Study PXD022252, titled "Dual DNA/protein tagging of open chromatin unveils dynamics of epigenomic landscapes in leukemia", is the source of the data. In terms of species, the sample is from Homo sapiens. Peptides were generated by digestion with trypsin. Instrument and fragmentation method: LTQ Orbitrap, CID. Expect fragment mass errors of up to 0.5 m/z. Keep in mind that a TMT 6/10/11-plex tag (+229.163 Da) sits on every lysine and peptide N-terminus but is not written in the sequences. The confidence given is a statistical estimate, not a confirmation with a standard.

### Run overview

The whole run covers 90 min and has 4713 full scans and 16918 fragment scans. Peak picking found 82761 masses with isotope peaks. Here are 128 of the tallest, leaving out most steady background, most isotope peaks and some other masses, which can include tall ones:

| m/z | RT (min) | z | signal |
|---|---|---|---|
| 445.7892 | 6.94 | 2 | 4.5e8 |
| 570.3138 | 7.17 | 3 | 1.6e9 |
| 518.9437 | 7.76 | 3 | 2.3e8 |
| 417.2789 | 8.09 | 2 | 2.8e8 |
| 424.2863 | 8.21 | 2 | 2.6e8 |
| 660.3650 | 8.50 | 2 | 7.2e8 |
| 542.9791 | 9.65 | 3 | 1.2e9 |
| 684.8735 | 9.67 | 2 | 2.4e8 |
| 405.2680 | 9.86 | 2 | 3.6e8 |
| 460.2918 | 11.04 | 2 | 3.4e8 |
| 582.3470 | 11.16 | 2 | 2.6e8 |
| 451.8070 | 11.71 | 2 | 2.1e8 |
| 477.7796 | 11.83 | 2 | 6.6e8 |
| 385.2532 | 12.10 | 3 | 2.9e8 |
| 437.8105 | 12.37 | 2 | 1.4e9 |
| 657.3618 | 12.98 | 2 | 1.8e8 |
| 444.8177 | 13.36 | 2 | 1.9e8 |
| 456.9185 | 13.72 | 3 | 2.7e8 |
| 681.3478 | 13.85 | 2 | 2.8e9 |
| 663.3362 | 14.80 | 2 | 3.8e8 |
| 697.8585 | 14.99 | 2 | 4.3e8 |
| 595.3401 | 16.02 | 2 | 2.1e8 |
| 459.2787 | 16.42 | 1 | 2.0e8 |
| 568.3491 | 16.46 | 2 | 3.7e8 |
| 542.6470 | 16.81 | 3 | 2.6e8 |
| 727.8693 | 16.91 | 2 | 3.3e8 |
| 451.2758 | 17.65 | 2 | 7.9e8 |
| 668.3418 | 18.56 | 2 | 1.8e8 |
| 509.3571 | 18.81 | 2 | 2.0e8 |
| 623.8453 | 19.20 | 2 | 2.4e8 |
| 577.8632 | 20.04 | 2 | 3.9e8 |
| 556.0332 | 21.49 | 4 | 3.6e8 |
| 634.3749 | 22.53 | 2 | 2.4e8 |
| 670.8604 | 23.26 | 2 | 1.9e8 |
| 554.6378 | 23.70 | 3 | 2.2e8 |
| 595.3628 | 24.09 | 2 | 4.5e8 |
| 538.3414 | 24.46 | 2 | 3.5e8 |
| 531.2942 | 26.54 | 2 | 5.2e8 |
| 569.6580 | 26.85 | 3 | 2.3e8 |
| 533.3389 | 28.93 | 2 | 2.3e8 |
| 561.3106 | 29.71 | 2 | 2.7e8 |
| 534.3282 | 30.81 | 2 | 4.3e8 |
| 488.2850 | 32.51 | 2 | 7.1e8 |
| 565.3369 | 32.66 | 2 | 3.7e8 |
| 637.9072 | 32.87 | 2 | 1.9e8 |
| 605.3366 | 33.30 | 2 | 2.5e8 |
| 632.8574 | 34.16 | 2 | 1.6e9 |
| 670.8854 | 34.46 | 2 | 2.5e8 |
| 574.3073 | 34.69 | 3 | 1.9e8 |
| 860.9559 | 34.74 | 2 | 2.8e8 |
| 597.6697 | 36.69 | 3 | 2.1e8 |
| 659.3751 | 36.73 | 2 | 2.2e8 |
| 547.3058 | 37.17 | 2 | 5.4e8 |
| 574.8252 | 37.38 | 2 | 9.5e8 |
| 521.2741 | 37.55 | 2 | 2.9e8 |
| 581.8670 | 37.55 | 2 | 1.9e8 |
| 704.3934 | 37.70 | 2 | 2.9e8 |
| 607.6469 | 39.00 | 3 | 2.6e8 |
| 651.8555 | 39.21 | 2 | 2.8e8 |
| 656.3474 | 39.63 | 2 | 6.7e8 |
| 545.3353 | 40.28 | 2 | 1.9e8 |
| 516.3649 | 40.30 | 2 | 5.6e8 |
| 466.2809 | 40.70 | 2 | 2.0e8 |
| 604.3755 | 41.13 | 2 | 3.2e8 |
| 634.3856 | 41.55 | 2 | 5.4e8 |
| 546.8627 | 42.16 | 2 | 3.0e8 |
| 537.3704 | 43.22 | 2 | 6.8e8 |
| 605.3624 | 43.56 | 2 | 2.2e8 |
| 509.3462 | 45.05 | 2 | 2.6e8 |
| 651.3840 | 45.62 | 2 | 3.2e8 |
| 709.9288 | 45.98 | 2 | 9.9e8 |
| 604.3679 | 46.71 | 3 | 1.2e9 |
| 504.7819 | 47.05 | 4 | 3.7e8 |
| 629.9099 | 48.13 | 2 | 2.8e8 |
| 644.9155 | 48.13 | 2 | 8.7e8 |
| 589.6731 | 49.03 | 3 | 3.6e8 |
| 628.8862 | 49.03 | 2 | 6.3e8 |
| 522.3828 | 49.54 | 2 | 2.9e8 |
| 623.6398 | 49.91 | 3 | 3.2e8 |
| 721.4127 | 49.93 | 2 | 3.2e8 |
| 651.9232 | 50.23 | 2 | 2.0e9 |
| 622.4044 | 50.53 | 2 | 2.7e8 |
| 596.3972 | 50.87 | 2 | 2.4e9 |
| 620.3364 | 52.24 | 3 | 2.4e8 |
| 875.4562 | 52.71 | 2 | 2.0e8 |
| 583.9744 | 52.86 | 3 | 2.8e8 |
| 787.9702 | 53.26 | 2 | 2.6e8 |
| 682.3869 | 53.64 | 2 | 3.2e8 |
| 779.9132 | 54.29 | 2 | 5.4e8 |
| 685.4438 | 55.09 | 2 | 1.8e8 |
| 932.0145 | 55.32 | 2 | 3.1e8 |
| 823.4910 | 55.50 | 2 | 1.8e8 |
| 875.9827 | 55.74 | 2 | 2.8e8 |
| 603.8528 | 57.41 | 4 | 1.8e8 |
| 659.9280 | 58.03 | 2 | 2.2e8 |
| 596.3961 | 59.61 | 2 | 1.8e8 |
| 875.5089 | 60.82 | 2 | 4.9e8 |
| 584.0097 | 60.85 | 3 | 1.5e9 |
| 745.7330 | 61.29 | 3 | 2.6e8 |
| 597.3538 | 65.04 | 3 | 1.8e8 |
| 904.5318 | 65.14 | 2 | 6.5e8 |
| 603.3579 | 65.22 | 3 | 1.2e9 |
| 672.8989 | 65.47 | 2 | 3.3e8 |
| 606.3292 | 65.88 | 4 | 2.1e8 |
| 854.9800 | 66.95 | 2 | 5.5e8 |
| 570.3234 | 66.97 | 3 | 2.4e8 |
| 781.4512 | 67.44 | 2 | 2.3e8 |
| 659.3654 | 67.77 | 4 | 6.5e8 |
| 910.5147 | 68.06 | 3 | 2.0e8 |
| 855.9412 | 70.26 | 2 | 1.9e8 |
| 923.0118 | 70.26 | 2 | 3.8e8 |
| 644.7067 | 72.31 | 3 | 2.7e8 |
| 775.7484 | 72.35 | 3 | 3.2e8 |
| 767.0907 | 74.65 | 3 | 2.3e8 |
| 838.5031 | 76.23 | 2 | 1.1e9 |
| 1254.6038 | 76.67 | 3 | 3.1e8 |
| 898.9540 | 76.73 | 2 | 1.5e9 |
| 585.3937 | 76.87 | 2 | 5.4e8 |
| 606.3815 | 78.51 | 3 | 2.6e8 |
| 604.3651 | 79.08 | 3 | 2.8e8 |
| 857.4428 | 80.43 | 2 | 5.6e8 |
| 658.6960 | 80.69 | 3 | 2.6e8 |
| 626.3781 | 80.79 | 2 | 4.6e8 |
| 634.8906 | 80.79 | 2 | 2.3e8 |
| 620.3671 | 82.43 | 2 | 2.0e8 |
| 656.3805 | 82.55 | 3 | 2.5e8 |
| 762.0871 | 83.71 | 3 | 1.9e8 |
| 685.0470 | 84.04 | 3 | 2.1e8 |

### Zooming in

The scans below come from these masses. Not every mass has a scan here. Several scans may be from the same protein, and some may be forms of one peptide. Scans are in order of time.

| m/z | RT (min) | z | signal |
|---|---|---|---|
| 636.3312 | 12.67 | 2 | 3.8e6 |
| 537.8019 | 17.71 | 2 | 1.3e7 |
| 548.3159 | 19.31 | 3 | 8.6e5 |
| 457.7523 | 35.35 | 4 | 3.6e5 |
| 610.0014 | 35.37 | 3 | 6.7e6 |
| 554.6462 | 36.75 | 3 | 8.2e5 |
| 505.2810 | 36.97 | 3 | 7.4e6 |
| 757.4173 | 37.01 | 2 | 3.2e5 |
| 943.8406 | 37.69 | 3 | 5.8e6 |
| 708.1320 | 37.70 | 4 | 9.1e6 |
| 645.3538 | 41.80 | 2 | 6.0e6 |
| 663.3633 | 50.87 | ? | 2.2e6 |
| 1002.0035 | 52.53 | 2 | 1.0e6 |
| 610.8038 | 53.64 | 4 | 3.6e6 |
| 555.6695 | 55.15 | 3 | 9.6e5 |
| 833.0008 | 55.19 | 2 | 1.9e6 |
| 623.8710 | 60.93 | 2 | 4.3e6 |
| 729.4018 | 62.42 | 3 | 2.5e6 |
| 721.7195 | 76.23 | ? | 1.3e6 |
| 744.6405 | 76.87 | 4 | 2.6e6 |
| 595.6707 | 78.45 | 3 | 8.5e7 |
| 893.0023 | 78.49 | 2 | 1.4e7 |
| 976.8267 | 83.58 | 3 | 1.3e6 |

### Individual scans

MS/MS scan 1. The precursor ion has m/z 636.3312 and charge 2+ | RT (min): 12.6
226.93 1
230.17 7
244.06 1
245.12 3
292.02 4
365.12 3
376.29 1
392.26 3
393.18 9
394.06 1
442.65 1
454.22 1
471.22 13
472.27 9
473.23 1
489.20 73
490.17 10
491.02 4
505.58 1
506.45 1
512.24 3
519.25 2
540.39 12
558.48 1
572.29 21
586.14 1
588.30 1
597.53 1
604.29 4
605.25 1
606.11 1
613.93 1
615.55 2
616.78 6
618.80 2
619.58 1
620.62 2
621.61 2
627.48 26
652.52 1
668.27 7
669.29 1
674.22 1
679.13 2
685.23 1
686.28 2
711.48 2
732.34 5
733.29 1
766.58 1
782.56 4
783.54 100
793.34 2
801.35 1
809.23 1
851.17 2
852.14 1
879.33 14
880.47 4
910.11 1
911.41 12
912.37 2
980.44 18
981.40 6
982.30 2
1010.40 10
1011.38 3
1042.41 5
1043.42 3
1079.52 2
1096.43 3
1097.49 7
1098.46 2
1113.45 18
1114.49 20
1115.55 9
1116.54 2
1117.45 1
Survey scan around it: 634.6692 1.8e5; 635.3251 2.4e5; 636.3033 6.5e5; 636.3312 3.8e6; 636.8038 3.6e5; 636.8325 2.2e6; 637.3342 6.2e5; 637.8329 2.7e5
Fragment matches: 365.12 -> a(1), 393.18 -> b(1), 394.06 -> b(1)+i, 471.22 -> y(4)-H2O, 489.20 -> y(4), 490.17 -> y(4)+i, 512.24 -> a(2), 540.39 -> b(2), 604.29 -> y(5), 605.25 -> y(5)+i, 627.48 -> precursor-H2O^2, 668.27 -> b(3), 669.29 -> b(3)+i, 732.34 -> y(6), 733.29 -> y(6)+i, 783.54 -> b(4), 879.33 -> y(7), 880.47 -> y(7)+i, 911.41 -> b(5), 912.37 -> b(5)+i, 1010.40 -> b(6), 1011.38 -> b(6)+i, 1079.52 -> b(7)-H2O, 1097.49 -> b(7), 1098.46 -> b(7)+i
Shortlist:
1. YFQDQVSR [firm, 99%]
Protein: Apolipoprotein L2 (APOL2, Q9BQE5)

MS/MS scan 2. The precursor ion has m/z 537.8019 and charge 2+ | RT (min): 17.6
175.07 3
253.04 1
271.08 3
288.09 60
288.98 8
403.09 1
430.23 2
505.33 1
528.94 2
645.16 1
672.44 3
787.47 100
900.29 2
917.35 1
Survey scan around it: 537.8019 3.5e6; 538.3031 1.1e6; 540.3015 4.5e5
Fragment matches: 175.07 -> y(1), 271.08 -> y(2)-NH3, 288.09 -> y(2), 403.09 -> y(3), 430.23 -> b(2), 672.44 -> b(4), 787.47 -> b(5), 900.29 -> b(6)
Shortlist:
1. AELEDLR [tentative, 50%]
2. AEIEDIR [tentative, 50%]
The sequence fits with Ile and with Leu.
Protein: E3 ubiquitin-protein ligase BRE1A (RNF20, Q5VTR2) (or a close relative)

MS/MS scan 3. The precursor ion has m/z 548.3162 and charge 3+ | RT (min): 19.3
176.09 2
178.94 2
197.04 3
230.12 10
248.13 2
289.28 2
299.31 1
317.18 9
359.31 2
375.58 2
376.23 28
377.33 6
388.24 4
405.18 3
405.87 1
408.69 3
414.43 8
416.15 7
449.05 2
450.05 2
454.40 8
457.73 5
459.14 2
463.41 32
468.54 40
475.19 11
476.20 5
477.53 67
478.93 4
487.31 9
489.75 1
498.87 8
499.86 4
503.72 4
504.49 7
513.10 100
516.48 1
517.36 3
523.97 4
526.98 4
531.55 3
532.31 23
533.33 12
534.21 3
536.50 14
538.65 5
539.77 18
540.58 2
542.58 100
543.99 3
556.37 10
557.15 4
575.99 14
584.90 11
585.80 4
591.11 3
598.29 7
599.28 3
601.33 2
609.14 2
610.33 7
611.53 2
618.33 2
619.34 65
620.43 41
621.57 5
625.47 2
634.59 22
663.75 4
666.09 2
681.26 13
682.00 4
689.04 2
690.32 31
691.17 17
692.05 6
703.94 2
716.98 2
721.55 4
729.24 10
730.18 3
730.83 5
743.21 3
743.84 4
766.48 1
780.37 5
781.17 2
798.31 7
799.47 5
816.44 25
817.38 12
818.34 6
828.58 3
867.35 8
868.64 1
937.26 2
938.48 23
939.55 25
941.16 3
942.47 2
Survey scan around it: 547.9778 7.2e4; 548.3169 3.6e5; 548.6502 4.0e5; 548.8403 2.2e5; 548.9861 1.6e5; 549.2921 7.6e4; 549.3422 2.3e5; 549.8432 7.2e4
Fragment matches: 317.18 -> b(1), 376.23 -> y(1), 377.33 -> y(1)+i, 408.69 -> b(6)^2, 457.73 -> y(7)^2, 475.19 -> y(2), 476.20 -> y(2)+i, 477.53 -> b(7)^2, 513.10 -> b(8)^2, 532.31 -> y(3), 542.58 -> precursor-H2O^3, 556.37 -> b(9)^2, 575.99 -> b(10)-H2O^2, 584.90 -> b(10)^2, 598.29 -> b(4), 599.28 -> b(4)+i, 619.34 -> y(4), 634.59 -> b(11)^2, 690.32 -> y(5), 691.17 -> y(5)+i, 729.24 -> b(5), 730.18 -> b(5)+i, 816.44 -> b(6), 817.38 -> b(6)+i
Shortlist:
1. SPLAMSHASGVK [firm, 99%]
Protein: Lysine-rich nucleolar protein 1 (KNOP1, Q1ED39)

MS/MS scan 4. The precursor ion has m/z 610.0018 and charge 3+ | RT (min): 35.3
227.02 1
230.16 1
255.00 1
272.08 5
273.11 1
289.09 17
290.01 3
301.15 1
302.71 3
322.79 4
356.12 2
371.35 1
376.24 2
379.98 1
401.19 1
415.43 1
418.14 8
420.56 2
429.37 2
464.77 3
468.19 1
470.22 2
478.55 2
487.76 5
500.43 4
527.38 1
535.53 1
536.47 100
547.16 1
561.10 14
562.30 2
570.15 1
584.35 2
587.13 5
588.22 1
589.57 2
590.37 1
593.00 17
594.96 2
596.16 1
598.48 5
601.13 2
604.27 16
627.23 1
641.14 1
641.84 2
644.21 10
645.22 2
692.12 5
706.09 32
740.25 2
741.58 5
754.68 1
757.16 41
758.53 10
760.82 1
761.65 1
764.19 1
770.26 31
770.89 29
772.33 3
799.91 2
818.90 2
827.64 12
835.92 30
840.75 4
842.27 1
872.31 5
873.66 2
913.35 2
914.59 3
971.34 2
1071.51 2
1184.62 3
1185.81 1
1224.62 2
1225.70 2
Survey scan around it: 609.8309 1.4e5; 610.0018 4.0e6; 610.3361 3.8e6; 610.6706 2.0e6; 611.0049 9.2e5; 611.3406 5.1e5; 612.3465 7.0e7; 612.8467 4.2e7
Fragment matches: 272.08 -> y(2)-NH3, 289.09 -> y(2), 302.71 -> b(3)^2, 322.79 -> y(5)^2, 418.14 -> y(3), 536.47 -> b(8)^2, 593.00 -> b(9)^2, 604.27 -> b(3), 644.21 -> y(5), 645.22 -> y(5)+i, 706.09 -> b(11)^2, 757.16 -> y(6), 758.53 -> b(5), 770.26 -> b(12)^2, 827.64 -> b(13)^2, 872.31 -> y(7), 971.34 -> y(8), 1071.51 -> b(8), 1184.62 -> b(9), 1185.81 -> b(9)+i
Shortlist:
1. AFRPGVVDLPEENR [firm, 99%]
Protein: Double-strand-break repair protein rad21 homolog (RAD21, O60216)

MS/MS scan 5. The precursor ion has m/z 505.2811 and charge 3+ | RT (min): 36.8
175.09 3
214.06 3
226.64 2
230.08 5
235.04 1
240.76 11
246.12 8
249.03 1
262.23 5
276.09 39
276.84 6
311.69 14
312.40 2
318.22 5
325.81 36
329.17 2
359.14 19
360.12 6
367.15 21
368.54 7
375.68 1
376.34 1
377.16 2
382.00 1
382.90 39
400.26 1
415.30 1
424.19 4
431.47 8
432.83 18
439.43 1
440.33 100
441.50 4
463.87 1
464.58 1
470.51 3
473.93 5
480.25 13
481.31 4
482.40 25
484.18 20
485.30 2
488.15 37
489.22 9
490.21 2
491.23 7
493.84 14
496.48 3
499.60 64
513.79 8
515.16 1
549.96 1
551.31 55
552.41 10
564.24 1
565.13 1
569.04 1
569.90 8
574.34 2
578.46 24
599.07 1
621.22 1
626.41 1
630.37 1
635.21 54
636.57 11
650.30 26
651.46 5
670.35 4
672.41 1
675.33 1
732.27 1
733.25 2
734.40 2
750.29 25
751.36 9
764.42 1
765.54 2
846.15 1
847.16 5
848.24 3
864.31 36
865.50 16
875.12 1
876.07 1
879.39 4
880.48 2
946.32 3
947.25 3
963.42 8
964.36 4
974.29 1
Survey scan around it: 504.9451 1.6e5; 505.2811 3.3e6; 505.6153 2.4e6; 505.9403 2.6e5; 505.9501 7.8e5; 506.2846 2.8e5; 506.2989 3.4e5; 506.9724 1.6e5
Fragment matches: 175.09 -> y(1), 240.76 -> b(2)^2, 246.12 -> y(2), 276.09 -> b(3)^2, 318.22 -> y(5)^2, 325.81 -> b(4)^2, 359.14 -> y(3), 360.12 -> y(3)+i, 367.15 -> b(1), 382.90 -> b(5)^2, 432.83 -> y(7)^2, 440.33 -> b(6)^2, 480.25 -> b(2), 481.31 -> b(2)+i, 482.40 -> y(8)^2, 488.15 -> y(4), 489.22 -> y(4)+i, 513.79 -> b(7)^2, 551.31 -> b(3), 552.41 -> b(3)+i, 574.34 -> y(10)^2, 578.46 -> b(8)^2, 635.21 -> y(5), 650.30 -> b(4), 651.46 -> b(4)+i, 670.35 -> b(10)^2, 750.29 -> y(6), 751.36 -> y(6)+i, 864.31 -> y(7), 865.50 -> y(7)+i, 879.39 -> b(6), 880.48 -> b(6)+i, 963.42 -> y(8), 964.36 -> y(8)+i
Shortlist:
1. HLAVNDFELAR [firm, 99%]
Protein: Peptidyl-prolyl cis-trans isomerase FKBP4 (FKBP4, Q02790)

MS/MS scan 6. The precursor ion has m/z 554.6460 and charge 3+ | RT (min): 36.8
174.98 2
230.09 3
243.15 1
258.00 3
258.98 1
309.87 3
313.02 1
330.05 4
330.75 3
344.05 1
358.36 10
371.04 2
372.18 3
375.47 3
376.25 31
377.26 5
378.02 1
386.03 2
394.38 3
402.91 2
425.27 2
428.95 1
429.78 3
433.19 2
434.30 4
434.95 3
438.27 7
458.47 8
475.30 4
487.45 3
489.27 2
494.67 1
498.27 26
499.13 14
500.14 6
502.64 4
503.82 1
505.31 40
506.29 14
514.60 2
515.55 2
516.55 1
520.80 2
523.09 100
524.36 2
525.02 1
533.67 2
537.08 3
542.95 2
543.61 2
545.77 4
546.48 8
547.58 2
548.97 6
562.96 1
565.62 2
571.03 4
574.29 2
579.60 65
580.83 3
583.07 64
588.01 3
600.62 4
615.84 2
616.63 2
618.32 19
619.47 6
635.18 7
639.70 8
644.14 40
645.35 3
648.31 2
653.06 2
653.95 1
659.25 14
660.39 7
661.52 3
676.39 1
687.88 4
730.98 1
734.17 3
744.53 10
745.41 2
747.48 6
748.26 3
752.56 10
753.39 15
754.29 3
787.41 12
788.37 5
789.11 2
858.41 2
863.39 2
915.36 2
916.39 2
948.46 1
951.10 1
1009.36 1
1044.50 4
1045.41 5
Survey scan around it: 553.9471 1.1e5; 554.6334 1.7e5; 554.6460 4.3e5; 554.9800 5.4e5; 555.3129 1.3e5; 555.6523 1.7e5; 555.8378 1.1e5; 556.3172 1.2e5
Fragment matches: 358.36 -> y(1)-H2O, 376.25 -> y(1), 377.26 -> y(1)+i, 438.27 -> y(5)^2, 458.47 -> b(6)^2, 475.30 -> b(2), 505.31 -> y(2), 506.29 -> y(2)+i, 523.09 -> b(7)^2, 579.60 -> b(8)^2, 618.32 -> y(3), 619.47 -> y(3)+i, 644.14 -> b(9)^2, 659.25 -> b(4), 660.39 -> b(4)+i, 747.48 -> y(4), 787.41 -> b(5), 788.37 -> b(5)+i, 1044.50 -> b(7)
Shortlist:
1. NMAIQQELEK [firm, 99%]
Protein: STAM-binding protein (STAMBP, O95630)

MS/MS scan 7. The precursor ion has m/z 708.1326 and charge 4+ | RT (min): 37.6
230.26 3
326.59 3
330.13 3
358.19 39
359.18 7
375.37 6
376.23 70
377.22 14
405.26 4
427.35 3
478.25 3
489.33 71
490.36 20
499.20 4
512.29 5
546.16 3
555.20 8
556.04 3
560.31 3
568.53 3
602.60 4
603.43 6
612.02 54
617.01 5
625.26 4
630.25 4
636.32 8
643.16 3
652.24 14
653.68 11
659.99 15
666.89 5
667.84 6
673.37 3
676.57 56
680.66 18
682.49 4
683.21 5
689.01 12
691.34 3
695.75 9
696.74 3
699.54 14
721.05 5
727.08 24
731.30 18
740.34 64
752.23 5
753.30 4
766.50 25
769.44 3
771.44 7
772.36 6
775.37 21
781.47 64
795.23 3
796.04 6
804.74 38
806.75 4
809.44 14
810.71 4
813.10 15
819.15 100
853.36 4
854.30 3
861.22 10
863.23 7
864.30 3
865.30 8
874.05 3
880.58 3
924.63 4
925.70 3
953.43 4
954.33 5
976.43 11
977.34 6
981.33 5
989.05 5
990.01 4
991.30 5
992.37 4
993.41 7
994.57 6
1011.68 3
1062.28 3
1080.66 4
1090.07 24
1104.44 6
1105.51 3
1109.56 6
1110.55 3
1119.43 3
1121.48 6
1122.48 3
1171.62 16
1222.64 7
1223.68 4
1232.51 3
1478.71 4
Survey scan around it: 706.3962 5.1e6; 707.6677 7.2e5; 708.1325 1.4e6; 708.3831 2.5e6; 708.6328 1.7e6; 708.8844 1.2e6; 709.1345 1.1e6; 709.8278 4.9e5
Fragment matches: 358.19 -> b(1), 376.23 -> y(1), 377.22 -> y(1)+i, 489.33 -> y(2), 490.36 -> y(2)+i, 512.29 -> b(3), 612.02 -> b(10)^2, 652.24 -> y(3), 676.57 -> y(12)^2, 740.34 -> y(13)^2 or b(12)^2, 766.50 -> y(5), 781.47 -> a(6), 804.74 -> y(14)^2, 809.44 -> b(6), 861.22 -> y(15)^2, 989.05 -> b(18)^2, 1109.56 -> b(9), 1110.55 -> b(9)+i, 1222.64 -> b(10), 1223.68 -> b(10)+i, 1478.71 -> b(12)
Shortlist:
1. QPGPVTN(+0.98)GQLQQPTTGAASGGYIK [good, 85%]
2. QPGPVTNGQ(+0.98)LQQPTTGAASGGYIK [speculative, 10%]
The peaks do not settle the modification site.
Protein: Synaptosomal-associated protein 23 (SNAP23, O00161)

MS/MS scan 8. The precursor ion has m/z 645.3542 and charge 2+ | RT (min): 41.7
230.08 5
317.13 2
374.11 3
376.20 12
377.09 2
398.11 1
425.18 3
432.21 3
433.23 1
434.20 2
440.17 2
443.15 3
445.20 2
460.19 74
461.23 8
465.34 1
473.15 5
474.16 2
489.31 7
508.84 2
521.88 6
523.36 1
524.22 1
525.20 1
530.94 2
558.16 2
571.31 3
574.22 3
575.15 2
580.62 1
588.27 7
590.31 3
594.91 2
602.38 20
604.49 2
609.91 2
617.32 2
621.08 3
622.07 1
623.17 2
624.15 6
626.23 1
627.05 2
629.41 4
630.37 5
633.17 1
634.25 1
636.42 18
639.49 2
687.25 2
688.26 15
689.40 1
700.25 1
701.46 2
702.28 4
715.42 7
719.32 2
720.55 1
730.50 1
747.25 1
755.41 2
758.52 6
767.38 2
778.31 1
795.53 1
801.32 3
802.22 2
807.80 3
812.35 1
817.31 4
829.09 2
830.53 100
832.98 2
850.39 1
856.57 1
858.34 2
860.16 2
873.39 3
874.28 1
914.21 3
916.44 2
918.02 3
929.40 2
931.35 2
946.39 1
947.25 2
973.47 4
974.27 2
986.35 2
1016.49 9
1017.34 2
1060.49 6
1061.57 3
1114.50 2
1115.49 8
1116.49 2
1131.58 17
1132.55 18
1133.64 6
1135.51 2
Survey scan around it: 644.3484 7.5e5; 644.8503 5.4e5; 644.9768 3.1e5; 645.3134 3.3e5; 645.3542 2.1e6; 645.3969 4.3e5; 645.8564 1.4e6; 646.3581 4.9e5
Fragment matches: 317.13 -> b(1), 374.11 -> b(2), 443.15 -> y(3)-NH3, 460.19 -> y(3), 461.23 -> y(3)+i, 473.15 -> b(3), 602.38 -> b(4), 636.42 -> precursor-H2O^2, 688.26 -> y(5), 689.40 -> y(5)+i, 715.42 -> b(5), 817.31 -> y(6), 830.53 -> b(6), 973.47 -> y(8), 974.27 -> y(8)+i, 1016.49 -> b(7), 1017.34 -> b(7)+i, 1115.49 -> b(8), 1116.49 -> b(8)+i
Shortlist:
1. SGVELDWVR [firm, 99%]
Protein: Ubiquitin carboxyl-terminal hydrolase 42 (USP42, Q9H9J4)

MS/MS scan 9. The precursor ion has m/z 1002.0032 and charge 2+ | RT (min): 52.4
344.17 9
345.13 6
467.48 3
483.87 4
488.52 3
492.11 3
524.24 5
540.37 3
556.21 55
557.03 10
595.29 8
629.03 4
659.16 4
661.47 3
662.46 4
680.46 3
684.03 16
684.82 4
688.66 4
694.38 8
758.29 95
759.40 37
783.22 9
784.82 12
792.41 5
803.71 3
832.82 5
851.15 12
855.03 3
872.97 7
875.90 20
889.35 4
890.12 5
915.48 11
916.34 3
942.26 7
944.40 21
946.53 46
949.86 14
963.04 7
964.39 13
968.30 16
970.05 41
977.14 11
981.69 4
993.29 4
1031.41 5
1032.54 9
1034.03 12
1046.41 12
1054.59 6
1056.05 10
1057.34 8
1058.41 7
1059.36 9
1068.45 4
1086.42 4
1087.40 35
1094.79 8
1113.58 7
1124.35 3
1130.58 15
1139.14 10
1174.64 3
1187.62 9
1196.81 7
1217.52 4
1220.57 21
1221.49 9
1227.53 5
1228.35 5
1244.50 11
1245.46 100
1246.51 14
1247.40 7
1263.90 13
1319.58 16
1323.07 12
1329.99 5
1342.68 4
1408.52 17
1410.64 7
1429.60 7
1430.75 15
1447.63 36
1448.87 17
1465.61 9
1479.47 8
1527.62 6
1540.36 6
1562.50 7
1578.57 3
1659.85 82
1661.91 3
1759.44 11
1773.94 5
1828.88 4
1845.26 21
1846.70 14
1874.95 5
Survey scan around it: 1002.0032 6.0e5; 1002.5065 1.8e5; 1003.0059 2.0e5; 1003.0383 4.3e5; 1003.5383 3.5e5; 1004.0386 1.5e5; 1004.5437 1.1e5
Fragment matches: 344.17 -> b(1), 556.21 -> b(3), 557.03 -> b(3)+i, 595.29 -> y(5), 684.03 -> b(4), 758.29 -> y(6), 759.40 -> y(6)+i, 783.22 -> b(5), 944.40 -> y(8), 946.53 -> b(6), 1057.34 -> y(9), 1058.41 -> y(9)+i, 1059.36 -> b(7), 1113.58 -> b(8)-NH3, 1130.58 -> b(8), 1217.52 -> a(9), 1220.57 -> y(10), 1221.49 -> y(10)+i, 1227.53 -> b(9)-H2O, 1245.46 -> b(9), 1246.51 -> b(9)+i, 1319.58 -> y(11), 1408.52 -> b(10), 1429.60 -> y(12)-H2O, 1430.75 -> y(12)-NH3, 1447.63 -> y(12), 1465.61 -> b(11), 1578.57 -> b(12), 1659.85 -> y(14), 1828.88 -> b(14)
Shortlist:
1. NPDQVYLADYGLSYR [firm, 99%]
Protein: Serine/threonine-protein kinase VRK2 (VRK2, Q86Y07)

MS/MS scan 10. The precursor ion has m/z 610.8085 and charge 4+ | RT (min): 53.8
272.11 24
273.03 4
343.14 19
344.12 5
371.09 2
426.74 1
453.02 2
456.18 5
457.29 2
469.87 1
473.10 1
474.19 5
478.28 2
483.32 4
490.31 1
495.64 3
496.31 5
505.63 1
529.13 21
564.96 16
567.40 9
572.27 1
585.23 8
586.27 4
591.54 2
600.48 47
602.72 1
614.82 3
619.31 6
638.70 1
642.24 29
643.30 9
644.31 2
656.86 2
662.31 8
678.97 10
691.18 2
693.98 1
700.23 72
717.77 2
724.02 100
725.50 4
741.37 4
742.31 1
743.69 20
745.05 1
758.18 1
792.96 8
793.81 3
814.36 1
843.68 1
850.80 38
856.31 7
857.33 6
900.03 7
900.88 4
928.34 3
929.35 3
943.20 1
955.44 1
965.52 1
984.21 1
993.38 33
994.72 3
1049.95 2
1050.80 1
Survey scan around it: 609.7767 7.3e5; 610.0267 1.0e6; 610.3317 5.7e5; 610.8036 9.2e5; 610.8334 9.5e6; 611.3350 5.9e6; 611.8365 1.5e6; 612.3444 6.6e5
Fragment matches: 272.11 -> y(2), 343.14 -> y(3), 456.18 -> y(4), 457.29 -> y(4)+i, 483.32 -> b(7)^2, 564.96 -> b(8)^2, 585.23 -> y(5), 586.27 -> y(5)+i, 642.24 -> y(6), 643.30 -> y(6)+i, 678.97 -> b(10)^2, 741.37 -> y(7), 742.31 -> y(7)+i, 743.69 -> b(11)^2, 792.96 -> b(12)^2, 850.80 -> b(13)^2, 856.31 -> y(8), 900.03 -> b(14)^2, 928.34 -> b(15)^2, 993.38 -> b(16)^2
Shortlist:
1. HPDADSLYVEEVDVGEIAPR [firm, 99%]
Protein: Aminoacyl tRNA synthase complex-interacting multifunctional protein 1 (AIMP1, Q12904)

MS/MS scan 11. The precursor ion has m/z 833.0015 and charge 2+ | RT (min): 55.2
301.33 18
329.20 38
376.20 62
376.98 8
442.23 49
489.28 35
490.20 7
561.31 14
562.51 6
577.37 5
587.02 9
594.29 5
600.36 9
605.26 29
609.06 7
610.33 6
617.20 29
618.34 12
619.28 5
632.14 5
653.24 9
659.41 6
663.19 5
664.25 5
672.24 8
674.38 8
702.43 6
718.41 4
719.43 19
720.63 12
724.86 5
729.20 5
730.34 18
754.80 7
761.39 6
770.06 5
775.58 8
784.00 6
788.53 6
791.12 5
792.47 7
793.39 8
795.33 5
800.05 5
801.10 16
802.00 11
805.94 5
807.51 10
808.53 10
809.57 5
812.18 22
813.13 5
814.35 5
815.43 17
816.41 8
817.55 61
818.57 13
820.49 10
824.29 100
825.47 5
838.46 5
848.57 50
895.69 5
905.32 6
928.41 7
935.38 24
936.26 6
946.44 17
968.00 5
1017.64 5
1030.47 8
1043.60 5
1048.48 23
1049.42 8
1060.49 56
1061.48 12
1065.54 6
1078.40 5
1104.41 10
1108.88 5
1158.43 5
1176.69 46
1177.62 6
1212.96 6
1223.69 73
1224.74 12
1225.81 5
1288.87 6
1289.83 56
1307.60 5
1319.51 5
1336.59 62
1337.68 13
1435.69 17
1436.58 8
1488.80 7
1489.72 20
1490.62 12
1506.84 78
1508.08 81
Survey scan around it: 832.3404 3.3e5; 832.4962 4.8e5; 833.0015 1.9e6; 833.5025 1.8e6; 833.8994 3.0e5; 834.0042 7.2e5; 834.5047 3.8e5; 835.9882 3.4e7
Fragment matches: 301.33 -> a(1), 329.20 -> b(1), 376.20 -> y(1), 442.23 -> b(2), 489.28 -> y(2), 490.20 -> y(2)+i, 577.37 -> a(3), 600.36 -> y(3)-NH3, 605.26 -> b(3), 617.20 -> y(3), 618.34 -> y(3)+i, 702.43 -> b(4)-NH3, 719.43 -> b(4), 730.34 -> y(4), 817.55 -> y(5), 818.57 -> y(5)+i, 824.29 -> precursor-H2O^2, 848.57 -> b(5), 928.41 -> y(6)-H2O, 935.38 -> b(6), 936.26 -> b(6)+i, 946.44 -> y(6), 1030.47 -> b(7)-H2O, 1043.60 -> y(7)-NH3, 1048.48 -> b(7), 1049.42 -> b(7)+i, 1060.49 -> y(7), 1061.48 -> y(7)+i, 1158.43 -> b(8)-H2O, 1176.69 -> b(8), 1177.62 -> b(8)+i, 1223.69 -> y(8), 1224.74 -> y(8)+i, 1289.83 -> b(9), 1336.59 -> y(9), 1337.68 -> y(9)+i
Shortlist:
1. VLYNESLQLK [firm, 99%]
Protein: E3 ubiquitin-protein ligase BRE1A (RNF20, Q5VTR2)

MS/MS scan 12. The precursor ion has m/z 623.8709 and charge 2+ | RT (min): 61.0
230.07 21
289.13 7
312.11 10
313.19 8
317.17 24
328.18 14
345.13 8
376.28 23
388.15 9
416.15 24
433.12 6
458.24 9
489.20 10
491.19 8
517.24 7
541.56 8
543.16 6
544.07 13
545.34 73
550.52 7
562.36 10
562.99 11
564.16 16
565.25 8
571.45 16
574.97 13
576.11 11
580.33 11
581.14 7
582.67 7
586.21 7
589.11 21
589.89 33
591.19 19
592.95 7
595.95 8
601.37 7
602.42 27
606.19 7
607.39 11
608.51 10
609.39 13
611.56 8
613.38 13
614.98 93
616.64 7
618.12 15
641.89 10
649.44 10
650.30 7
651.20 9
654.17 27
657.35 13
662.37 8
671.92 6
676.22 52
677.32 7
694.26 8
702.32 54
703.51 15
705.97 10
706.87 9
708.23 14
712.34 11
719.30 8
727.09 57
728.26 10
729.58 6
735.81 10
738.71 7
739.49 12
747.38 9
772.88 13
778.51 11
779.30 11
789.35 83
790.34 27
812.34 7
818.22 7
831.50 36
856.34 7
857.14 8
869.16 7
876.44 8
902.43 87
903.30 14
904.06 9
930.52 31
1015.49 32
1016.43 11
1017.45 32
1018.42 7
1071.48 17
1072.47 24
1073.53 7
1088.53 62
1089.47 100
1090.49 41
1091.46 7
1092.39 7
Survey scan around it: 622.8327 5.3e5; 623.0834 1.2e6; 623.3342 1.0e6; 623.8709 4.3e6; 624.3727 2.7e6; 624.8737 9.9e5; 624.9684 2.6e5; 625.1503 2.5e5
Fragment matches: 289.13 -> a(1), 317.17 -> b(1), 328.18 -> y(3)-NH3, 345.13 -> y(3), 388.15 -> a(2), 416.15 -> b(2), 458.24 -> y(4), 517.24 -> a(3), 545.34 -> b(3), 571.45 -> y(5), 614.98 -> precursor-H2O^2, 676.22 -> b(4), 677.32 -> b(4)+i, 702.32 -> y(6), 703.51 -> y(6)+i, 789.35 -> b(5), 790.34 -> b(5)+i, 831.50 -> y(7), 902.43 -> b(6), 903.30 -> b(6)+i, 930.52 -> y(8), 1015.49 -> b(7), 1016.43 -> b(7)+i, 1072.47 -> b(8), 1073.53 -> b(8)+i
Shortlist:
1. SVEMLILGR [firm, 99%]
Protein: Solute carrier family 2, facilitated glucose transporter member 14 (SLC2A14, Q8TDB8) (or a close relative)

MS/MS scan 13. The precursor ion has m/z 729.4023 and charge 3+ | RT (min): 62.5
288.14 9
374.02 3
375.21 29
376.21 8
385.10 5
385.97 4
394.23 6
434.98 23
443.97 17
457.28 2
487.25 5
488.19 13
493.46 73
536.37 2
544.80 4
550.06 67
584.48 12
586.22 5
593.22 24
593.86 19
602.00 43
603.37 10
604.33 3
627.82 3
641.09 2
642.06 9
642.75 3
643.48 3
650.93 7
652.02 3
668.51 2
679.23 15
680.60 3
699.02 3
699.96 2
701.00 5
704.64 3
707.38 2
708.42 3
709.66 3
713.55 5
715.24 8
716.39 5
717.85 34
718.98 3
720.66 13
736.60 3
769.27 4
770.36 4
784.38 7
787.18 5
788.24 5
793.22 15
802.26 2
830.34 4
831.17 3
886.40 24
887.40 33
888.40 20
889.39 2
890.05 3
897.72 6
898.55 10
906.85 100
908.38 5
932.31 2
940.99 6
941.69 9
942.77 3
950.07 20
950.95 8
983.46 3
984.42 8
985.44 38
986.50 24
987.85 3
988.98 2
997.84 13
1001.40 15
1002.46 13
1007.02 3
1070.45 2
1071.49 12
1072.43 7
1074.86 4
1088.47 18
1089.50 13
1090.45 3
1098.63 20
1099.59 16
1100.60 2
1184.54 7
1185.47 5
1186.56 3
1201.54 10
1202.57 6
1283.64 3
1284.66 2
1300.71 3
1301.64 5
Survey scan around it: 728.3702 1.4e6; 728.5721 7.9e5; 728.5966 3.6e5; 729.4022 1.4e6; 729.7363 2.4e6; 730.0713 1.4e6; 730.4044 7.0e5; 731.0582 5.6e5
Fragment matches: 288.14 -> y(2), 375.21 -> y(3), 376.21 -> y(3)+i, 457.28 -> b(3), 488.19 -> y(4), 493.46 -> b(8)^2, 544.80 -> y(10)^2, 550.06 -> b(9)^2, 584.48 -> b(10)-H2O^2, 586.22 -> b(4), 593.22 -> b(10)^2, 679.23 -> b(12)^2, 715.24 -> y(6), 769.27 -> b(6)-H2O, 793.22 -> b(14)^2, 830.34 -> y(7), 886.40 -> b(7), 887.40 -> y(8), 888.40 -> y(8)+i, 906.85 -> b(16)^2, 950.07 -> b(17)^2, 985.44 -> b(8), 986.50 -> b(8)+i, 1001.40 -> y(9), 1071.49 -> y(10)-NH3, 1072.43 -> y(10)-NH3+i, 1088.47 -> y(10), 1089.50 -> y(10)+i, 1098.63 -> b(9), 1099.59 -> b(9)+i, 1201.54 -> y(11), 1202.57 -> y(11)+i, 1300.71 -> y(12)
Shortlist:
1. GVAENSVVISNGDINLSLR [firm, 99%]
Protein: Coilin (COIL, P38432)

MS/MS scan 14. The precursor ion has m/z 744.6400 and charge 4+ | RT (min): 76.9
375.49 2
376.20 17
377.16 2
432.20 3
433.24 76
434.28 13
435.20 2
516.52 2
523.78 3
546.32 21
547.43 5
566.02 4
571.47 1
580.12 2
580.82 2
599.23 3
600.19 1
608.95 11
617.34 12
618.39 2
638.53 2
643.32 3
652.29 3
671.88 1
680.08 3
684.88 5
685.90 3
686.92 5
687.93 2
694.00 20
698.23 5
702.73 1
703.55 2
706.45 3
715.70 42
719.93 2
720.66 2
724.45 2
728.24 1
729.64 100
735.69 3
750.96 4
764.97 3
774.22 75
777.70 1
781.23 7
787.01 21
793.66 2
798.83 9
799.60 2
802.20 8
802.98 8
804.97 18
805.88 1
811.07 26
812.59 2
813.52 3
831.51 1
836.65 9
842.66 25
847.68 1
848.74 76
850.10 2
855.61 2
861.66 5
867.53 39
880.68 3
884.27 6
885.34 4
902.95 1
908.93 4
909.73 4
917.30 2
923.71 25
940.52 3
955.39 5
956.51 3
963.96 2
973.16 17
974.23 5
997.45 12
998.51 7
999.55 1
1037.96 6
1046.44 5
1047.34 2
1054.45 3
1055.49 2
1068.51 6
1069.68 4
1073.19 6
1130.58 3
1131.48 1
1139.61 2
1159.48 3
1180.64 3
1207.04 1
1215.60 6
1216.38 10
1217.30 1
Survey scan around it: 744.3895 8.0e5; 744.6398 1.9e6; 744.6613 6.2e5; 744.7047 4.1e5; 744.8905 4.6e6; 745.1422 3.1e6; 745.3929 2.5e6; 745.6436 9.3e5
Fragment matches: 376.20 -> y(1), 377.16 -> y(1)+i, 433.24 -> y(2), 434.28 -> y(2)+i, 546.32 -> y(3), 547.43 -> y(3)+i, 608.95 -> b(9)^2, 617.34 -> y(4), 618.39 -> y(4)+i, 715.70 -> y(12)^2, 750.96 -> y(13)^2, 774.22 -> b(13)^2, 802.20 -> b(14)^2, 813.52 -> y(6)-H2O, 908.93 -> y(17)^2, 923.71 -> b(16)^2, 973.16 -> b(17)^2, 1046.44 -> b(7), 1047.34 -> b(7)+i, 1130.58 -> y(9), 1131.48 -> y(9)+i, 1159.48 -> b(8), 1215.60 -> b(22)^2, 1216.38 -> b(9), 1217.30 -> b(9)+i
Shortlist:
1. SQDLDEELGSTAAGEIVEADVAIGK [firm, 99%]
Protein: Bromodomain-containing protein 8 (BRD8, Q9H0E9)

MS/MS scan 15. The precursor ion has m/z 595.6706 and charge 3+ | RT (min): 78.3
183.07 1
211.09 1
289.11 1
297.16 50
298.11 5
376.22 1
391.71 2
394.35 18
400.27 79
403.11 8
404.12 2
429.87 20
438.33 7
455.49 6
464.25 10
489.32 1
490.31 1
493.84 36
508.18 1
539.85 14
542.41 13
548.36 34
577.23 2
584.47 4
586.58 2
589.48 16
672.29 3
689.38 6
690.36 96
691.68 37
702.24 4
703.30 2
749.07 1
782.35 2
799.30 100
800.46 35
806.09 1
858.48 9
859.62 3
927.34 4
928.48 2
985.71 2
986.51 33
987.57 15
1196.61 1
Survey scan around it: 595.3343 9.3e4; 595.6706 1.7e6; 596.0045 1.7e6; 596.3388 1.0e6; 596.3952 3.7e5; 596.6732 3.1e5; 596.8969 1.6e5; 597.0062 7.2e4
Fragment matches: 289.11 -> y(2), 394.35 -> b(5)^2, 400.27 -> y(6)^2, 403.11 -> y(3), 404.12 -> y(3)+i, 429.87 -> b(6)^2, 464.25 -> y(7)^2, 493.84 -> b(7)^2, 539.85 -> y(9)-NH3^2, 542.41 -> b(8)^2, 548.36 -> y(9)^2, 577.23 -> b(3), 672.29 -> b(4)-H2O, 690.36 -> b(4), 691.68 -> b(10)^2, 702.24 -> y(5), 703.30 -> y(5)+i, 782.35 -> y(6)-NH3, 799.30 -> y(6), 800.46 -> y(6)+i, 858.48 -> b(6), 859.62 -> b(6)+i, 927.34 -> y(7), 928.48 -> y(7)+i, 986.51 -> b(7), 987.57 -> b(7)+i, 1196.61 -> b(9)
Shortlist:
1. LFSLPAQPLWNNR [firm, 99%]
Protein: Double-strand-break repair protein rad21 homolog (RAD21, O60216)

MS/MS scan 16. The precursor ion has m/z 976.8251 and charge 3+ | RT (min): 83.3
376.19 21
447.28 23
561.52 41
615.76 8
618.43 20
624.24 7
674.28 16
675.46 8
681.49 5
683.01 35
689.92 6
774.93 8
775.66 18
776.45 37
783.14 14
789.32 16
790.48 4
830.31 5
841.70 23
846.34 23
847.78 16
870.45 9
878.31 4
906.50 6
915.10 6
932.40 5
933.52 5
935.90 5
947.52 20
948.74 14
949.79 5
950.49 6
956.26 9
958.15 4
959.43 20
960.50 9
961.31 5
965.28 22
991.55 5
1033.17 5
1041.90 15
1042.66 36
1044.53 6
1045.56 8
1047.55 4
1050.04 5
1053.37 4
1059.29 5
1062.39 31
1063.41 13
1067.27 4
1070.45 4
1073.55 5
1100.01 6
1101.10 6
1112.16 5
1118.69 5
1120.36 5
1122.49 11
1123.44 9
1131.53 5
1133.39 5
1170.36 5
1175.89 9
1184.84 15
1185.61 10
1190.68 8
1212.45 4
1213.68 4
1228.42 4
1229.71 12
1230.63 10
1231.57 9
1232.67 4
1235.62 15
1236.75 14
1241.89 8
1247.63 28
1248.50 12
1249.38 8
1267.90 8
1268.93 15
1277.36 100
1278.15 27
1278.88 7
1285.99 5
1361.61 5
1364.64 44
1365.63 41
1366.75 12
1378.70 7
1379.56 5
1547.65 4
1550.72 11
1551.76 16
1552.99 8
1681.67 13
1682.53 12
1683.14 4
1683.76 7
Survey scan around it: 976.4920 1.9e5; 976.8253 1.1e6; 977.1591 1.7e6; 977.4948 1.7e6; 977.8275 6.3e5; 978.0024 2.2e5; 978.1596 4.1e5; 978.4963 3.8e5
Fragment matches: 376.19 -> y(1), 447.28 -> y(2), 561.52 -> y(3), 618.43 -> b(9)^2, 624.24 -> y(10)^2, 674.28 -> y(4), 675.46 -> y(4)+i, 683.01 -> b(10)^2, 689.92 -> y(11)^2, 775.66 -> b(11)^2, 783.14 -> y(12)^2, 789.32 -> y(5), 790.48 -> y(5)+i, 830.31 -> b(6), 841.70 -> b(12)^2, 846.34 -> y(6), 847.78 -> y(13)^2, 947.52 -> y(7), 959.43 -> b(7), 960.50 -> b(7)+i, 991.55 -> b(15)^2, 1041.90 -> b(16)^2, 1044.53 -> y(8)-H2O, 1045.56 -> y(8)-NH3, 1050.04 -> y(16)^2, 1062.39 -> y(8), 1063.41 -> y(8)+i, 1070.45 -> b(17)^2, 1122.49 -> b(8), 1123.44 -> b(8)+i, 1184.84 -> b(19)^2, 1190.68 -> y(9), 1235.62 -> b(9), 1236.75 -> b(9)+i, 1247.63 -> y(10), 1248.50 -> y(10)+i, 1277.36 -> b(21)^2, 1364.64 -> b(10), 1365.63 -> b(10)+i, 1378.70 -> y(11), 1379.56 -> y(11)+i, 1550.72 -> b(11), 1681.67 -> b(12), 1682.53 -> b(12)+i
Shortlist:
1. VTETGLEYLEWMGQDTGDLNAK [firm, 99%]
Protein: Isoform 2 of Uncharacterized protein KIAA1958 (KIAA1958, Q8N8K9-2)

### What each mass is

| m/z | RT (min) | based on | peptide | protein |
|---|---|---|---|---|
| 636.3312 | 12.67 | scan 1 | YFQDQVSR | APOL2 |
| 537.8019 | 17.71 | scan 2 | AELEDLR (I or L uncertain) | RNF20 (or a close relative) |
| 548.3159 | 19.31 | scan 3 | SPLAMSHASGVK | KNOP1 |
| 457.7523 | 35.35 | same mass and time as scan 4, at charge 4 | AFRPGVVDLPEENR | RAD21 |
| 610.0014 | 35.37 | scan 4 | AFRPGVVDLPEENR | RAD21 |
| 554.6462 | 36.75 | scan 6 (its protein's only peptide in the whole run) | NMAIQQELEK | STAMBP (rests on one peptide) |
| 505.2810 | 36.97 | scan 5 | HLAVNDFELAR | FKBP4 |
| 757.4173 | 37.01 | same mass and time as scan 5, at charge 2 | HLAVNDFELAR | FKBP4 |
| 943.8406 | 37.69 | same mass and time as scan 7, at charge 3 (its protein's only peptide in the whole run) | QPGPVTN(+0.98)GQLQQPTTGAASGGYIK (site uncertain) | SNAP23 (rests on one peptide) |
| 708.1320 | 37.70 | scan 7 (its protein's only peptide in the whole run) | QPGPVTN(+0.98)GQLQQPTTGAASGGYIK (site uncertain) | SNAP23 (rests on one peptide) |
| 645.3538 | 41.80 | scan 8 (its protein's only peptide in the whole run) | SGVELDWVR | USP42 (rests on one peptide) |
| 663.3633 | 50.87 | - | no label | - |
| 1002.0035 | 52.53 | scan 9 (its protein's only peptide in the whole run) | NPDQVYLADYGLSYR | VRK2 (rests on one peptide) |
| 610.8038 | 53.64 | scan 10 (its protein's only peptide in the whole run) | HPDADSLYVEEVDVGEIAPR | AIMP1 (rests on one peptide) |
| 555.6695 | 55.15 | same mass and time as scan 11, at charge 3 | VLYNESLQLK | RNF20 |
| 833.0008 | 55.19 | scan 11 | VLYNESLQLK | RNF20 |
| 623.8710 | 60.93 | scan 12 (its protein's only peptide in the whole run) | SVEMLILGR | SLC2A14 (or a close relative) (rests on one peptide) |
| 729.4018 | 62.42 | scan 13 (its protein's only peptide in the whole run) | GVAENSVVISNGDINLSLR | COIL (rests on one peptide) |
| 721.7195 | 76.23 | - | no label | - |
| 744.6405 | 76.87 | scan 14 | SQDLDEELGSTAAGEIVEADVAIGK | BRD8 |
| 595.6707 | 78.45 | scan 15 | LFSLPAQPLWNNR | RAD21 |
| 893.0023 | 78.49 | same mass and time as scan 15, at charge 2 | LFSLPAQPLWNNR | RAD21 |
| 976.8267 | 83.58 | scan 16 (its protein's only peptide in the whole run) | VTETGLEYLEWMGQDTGDLNAK | Isoform 2 of Uncharacterized protein KIAA1958 (Q8N8K9-2) (rests on one peptide) |

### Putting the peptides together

- Scans 2 and 11: 2 peptides of E3 ubiquitin-protein ligase BRE1A (RNF20, Q5VTR2). These scans cover residues 390-399 and 672-678 of its 975 residues. 1 of the peptides could also come from a close relative.
- Scans 4 and 15: 2 peptides of Double-strand-break repair protein rad21 homolog (RAD21, O60216). These scans cover residues 88-101 and 372-384 of its 631 residues.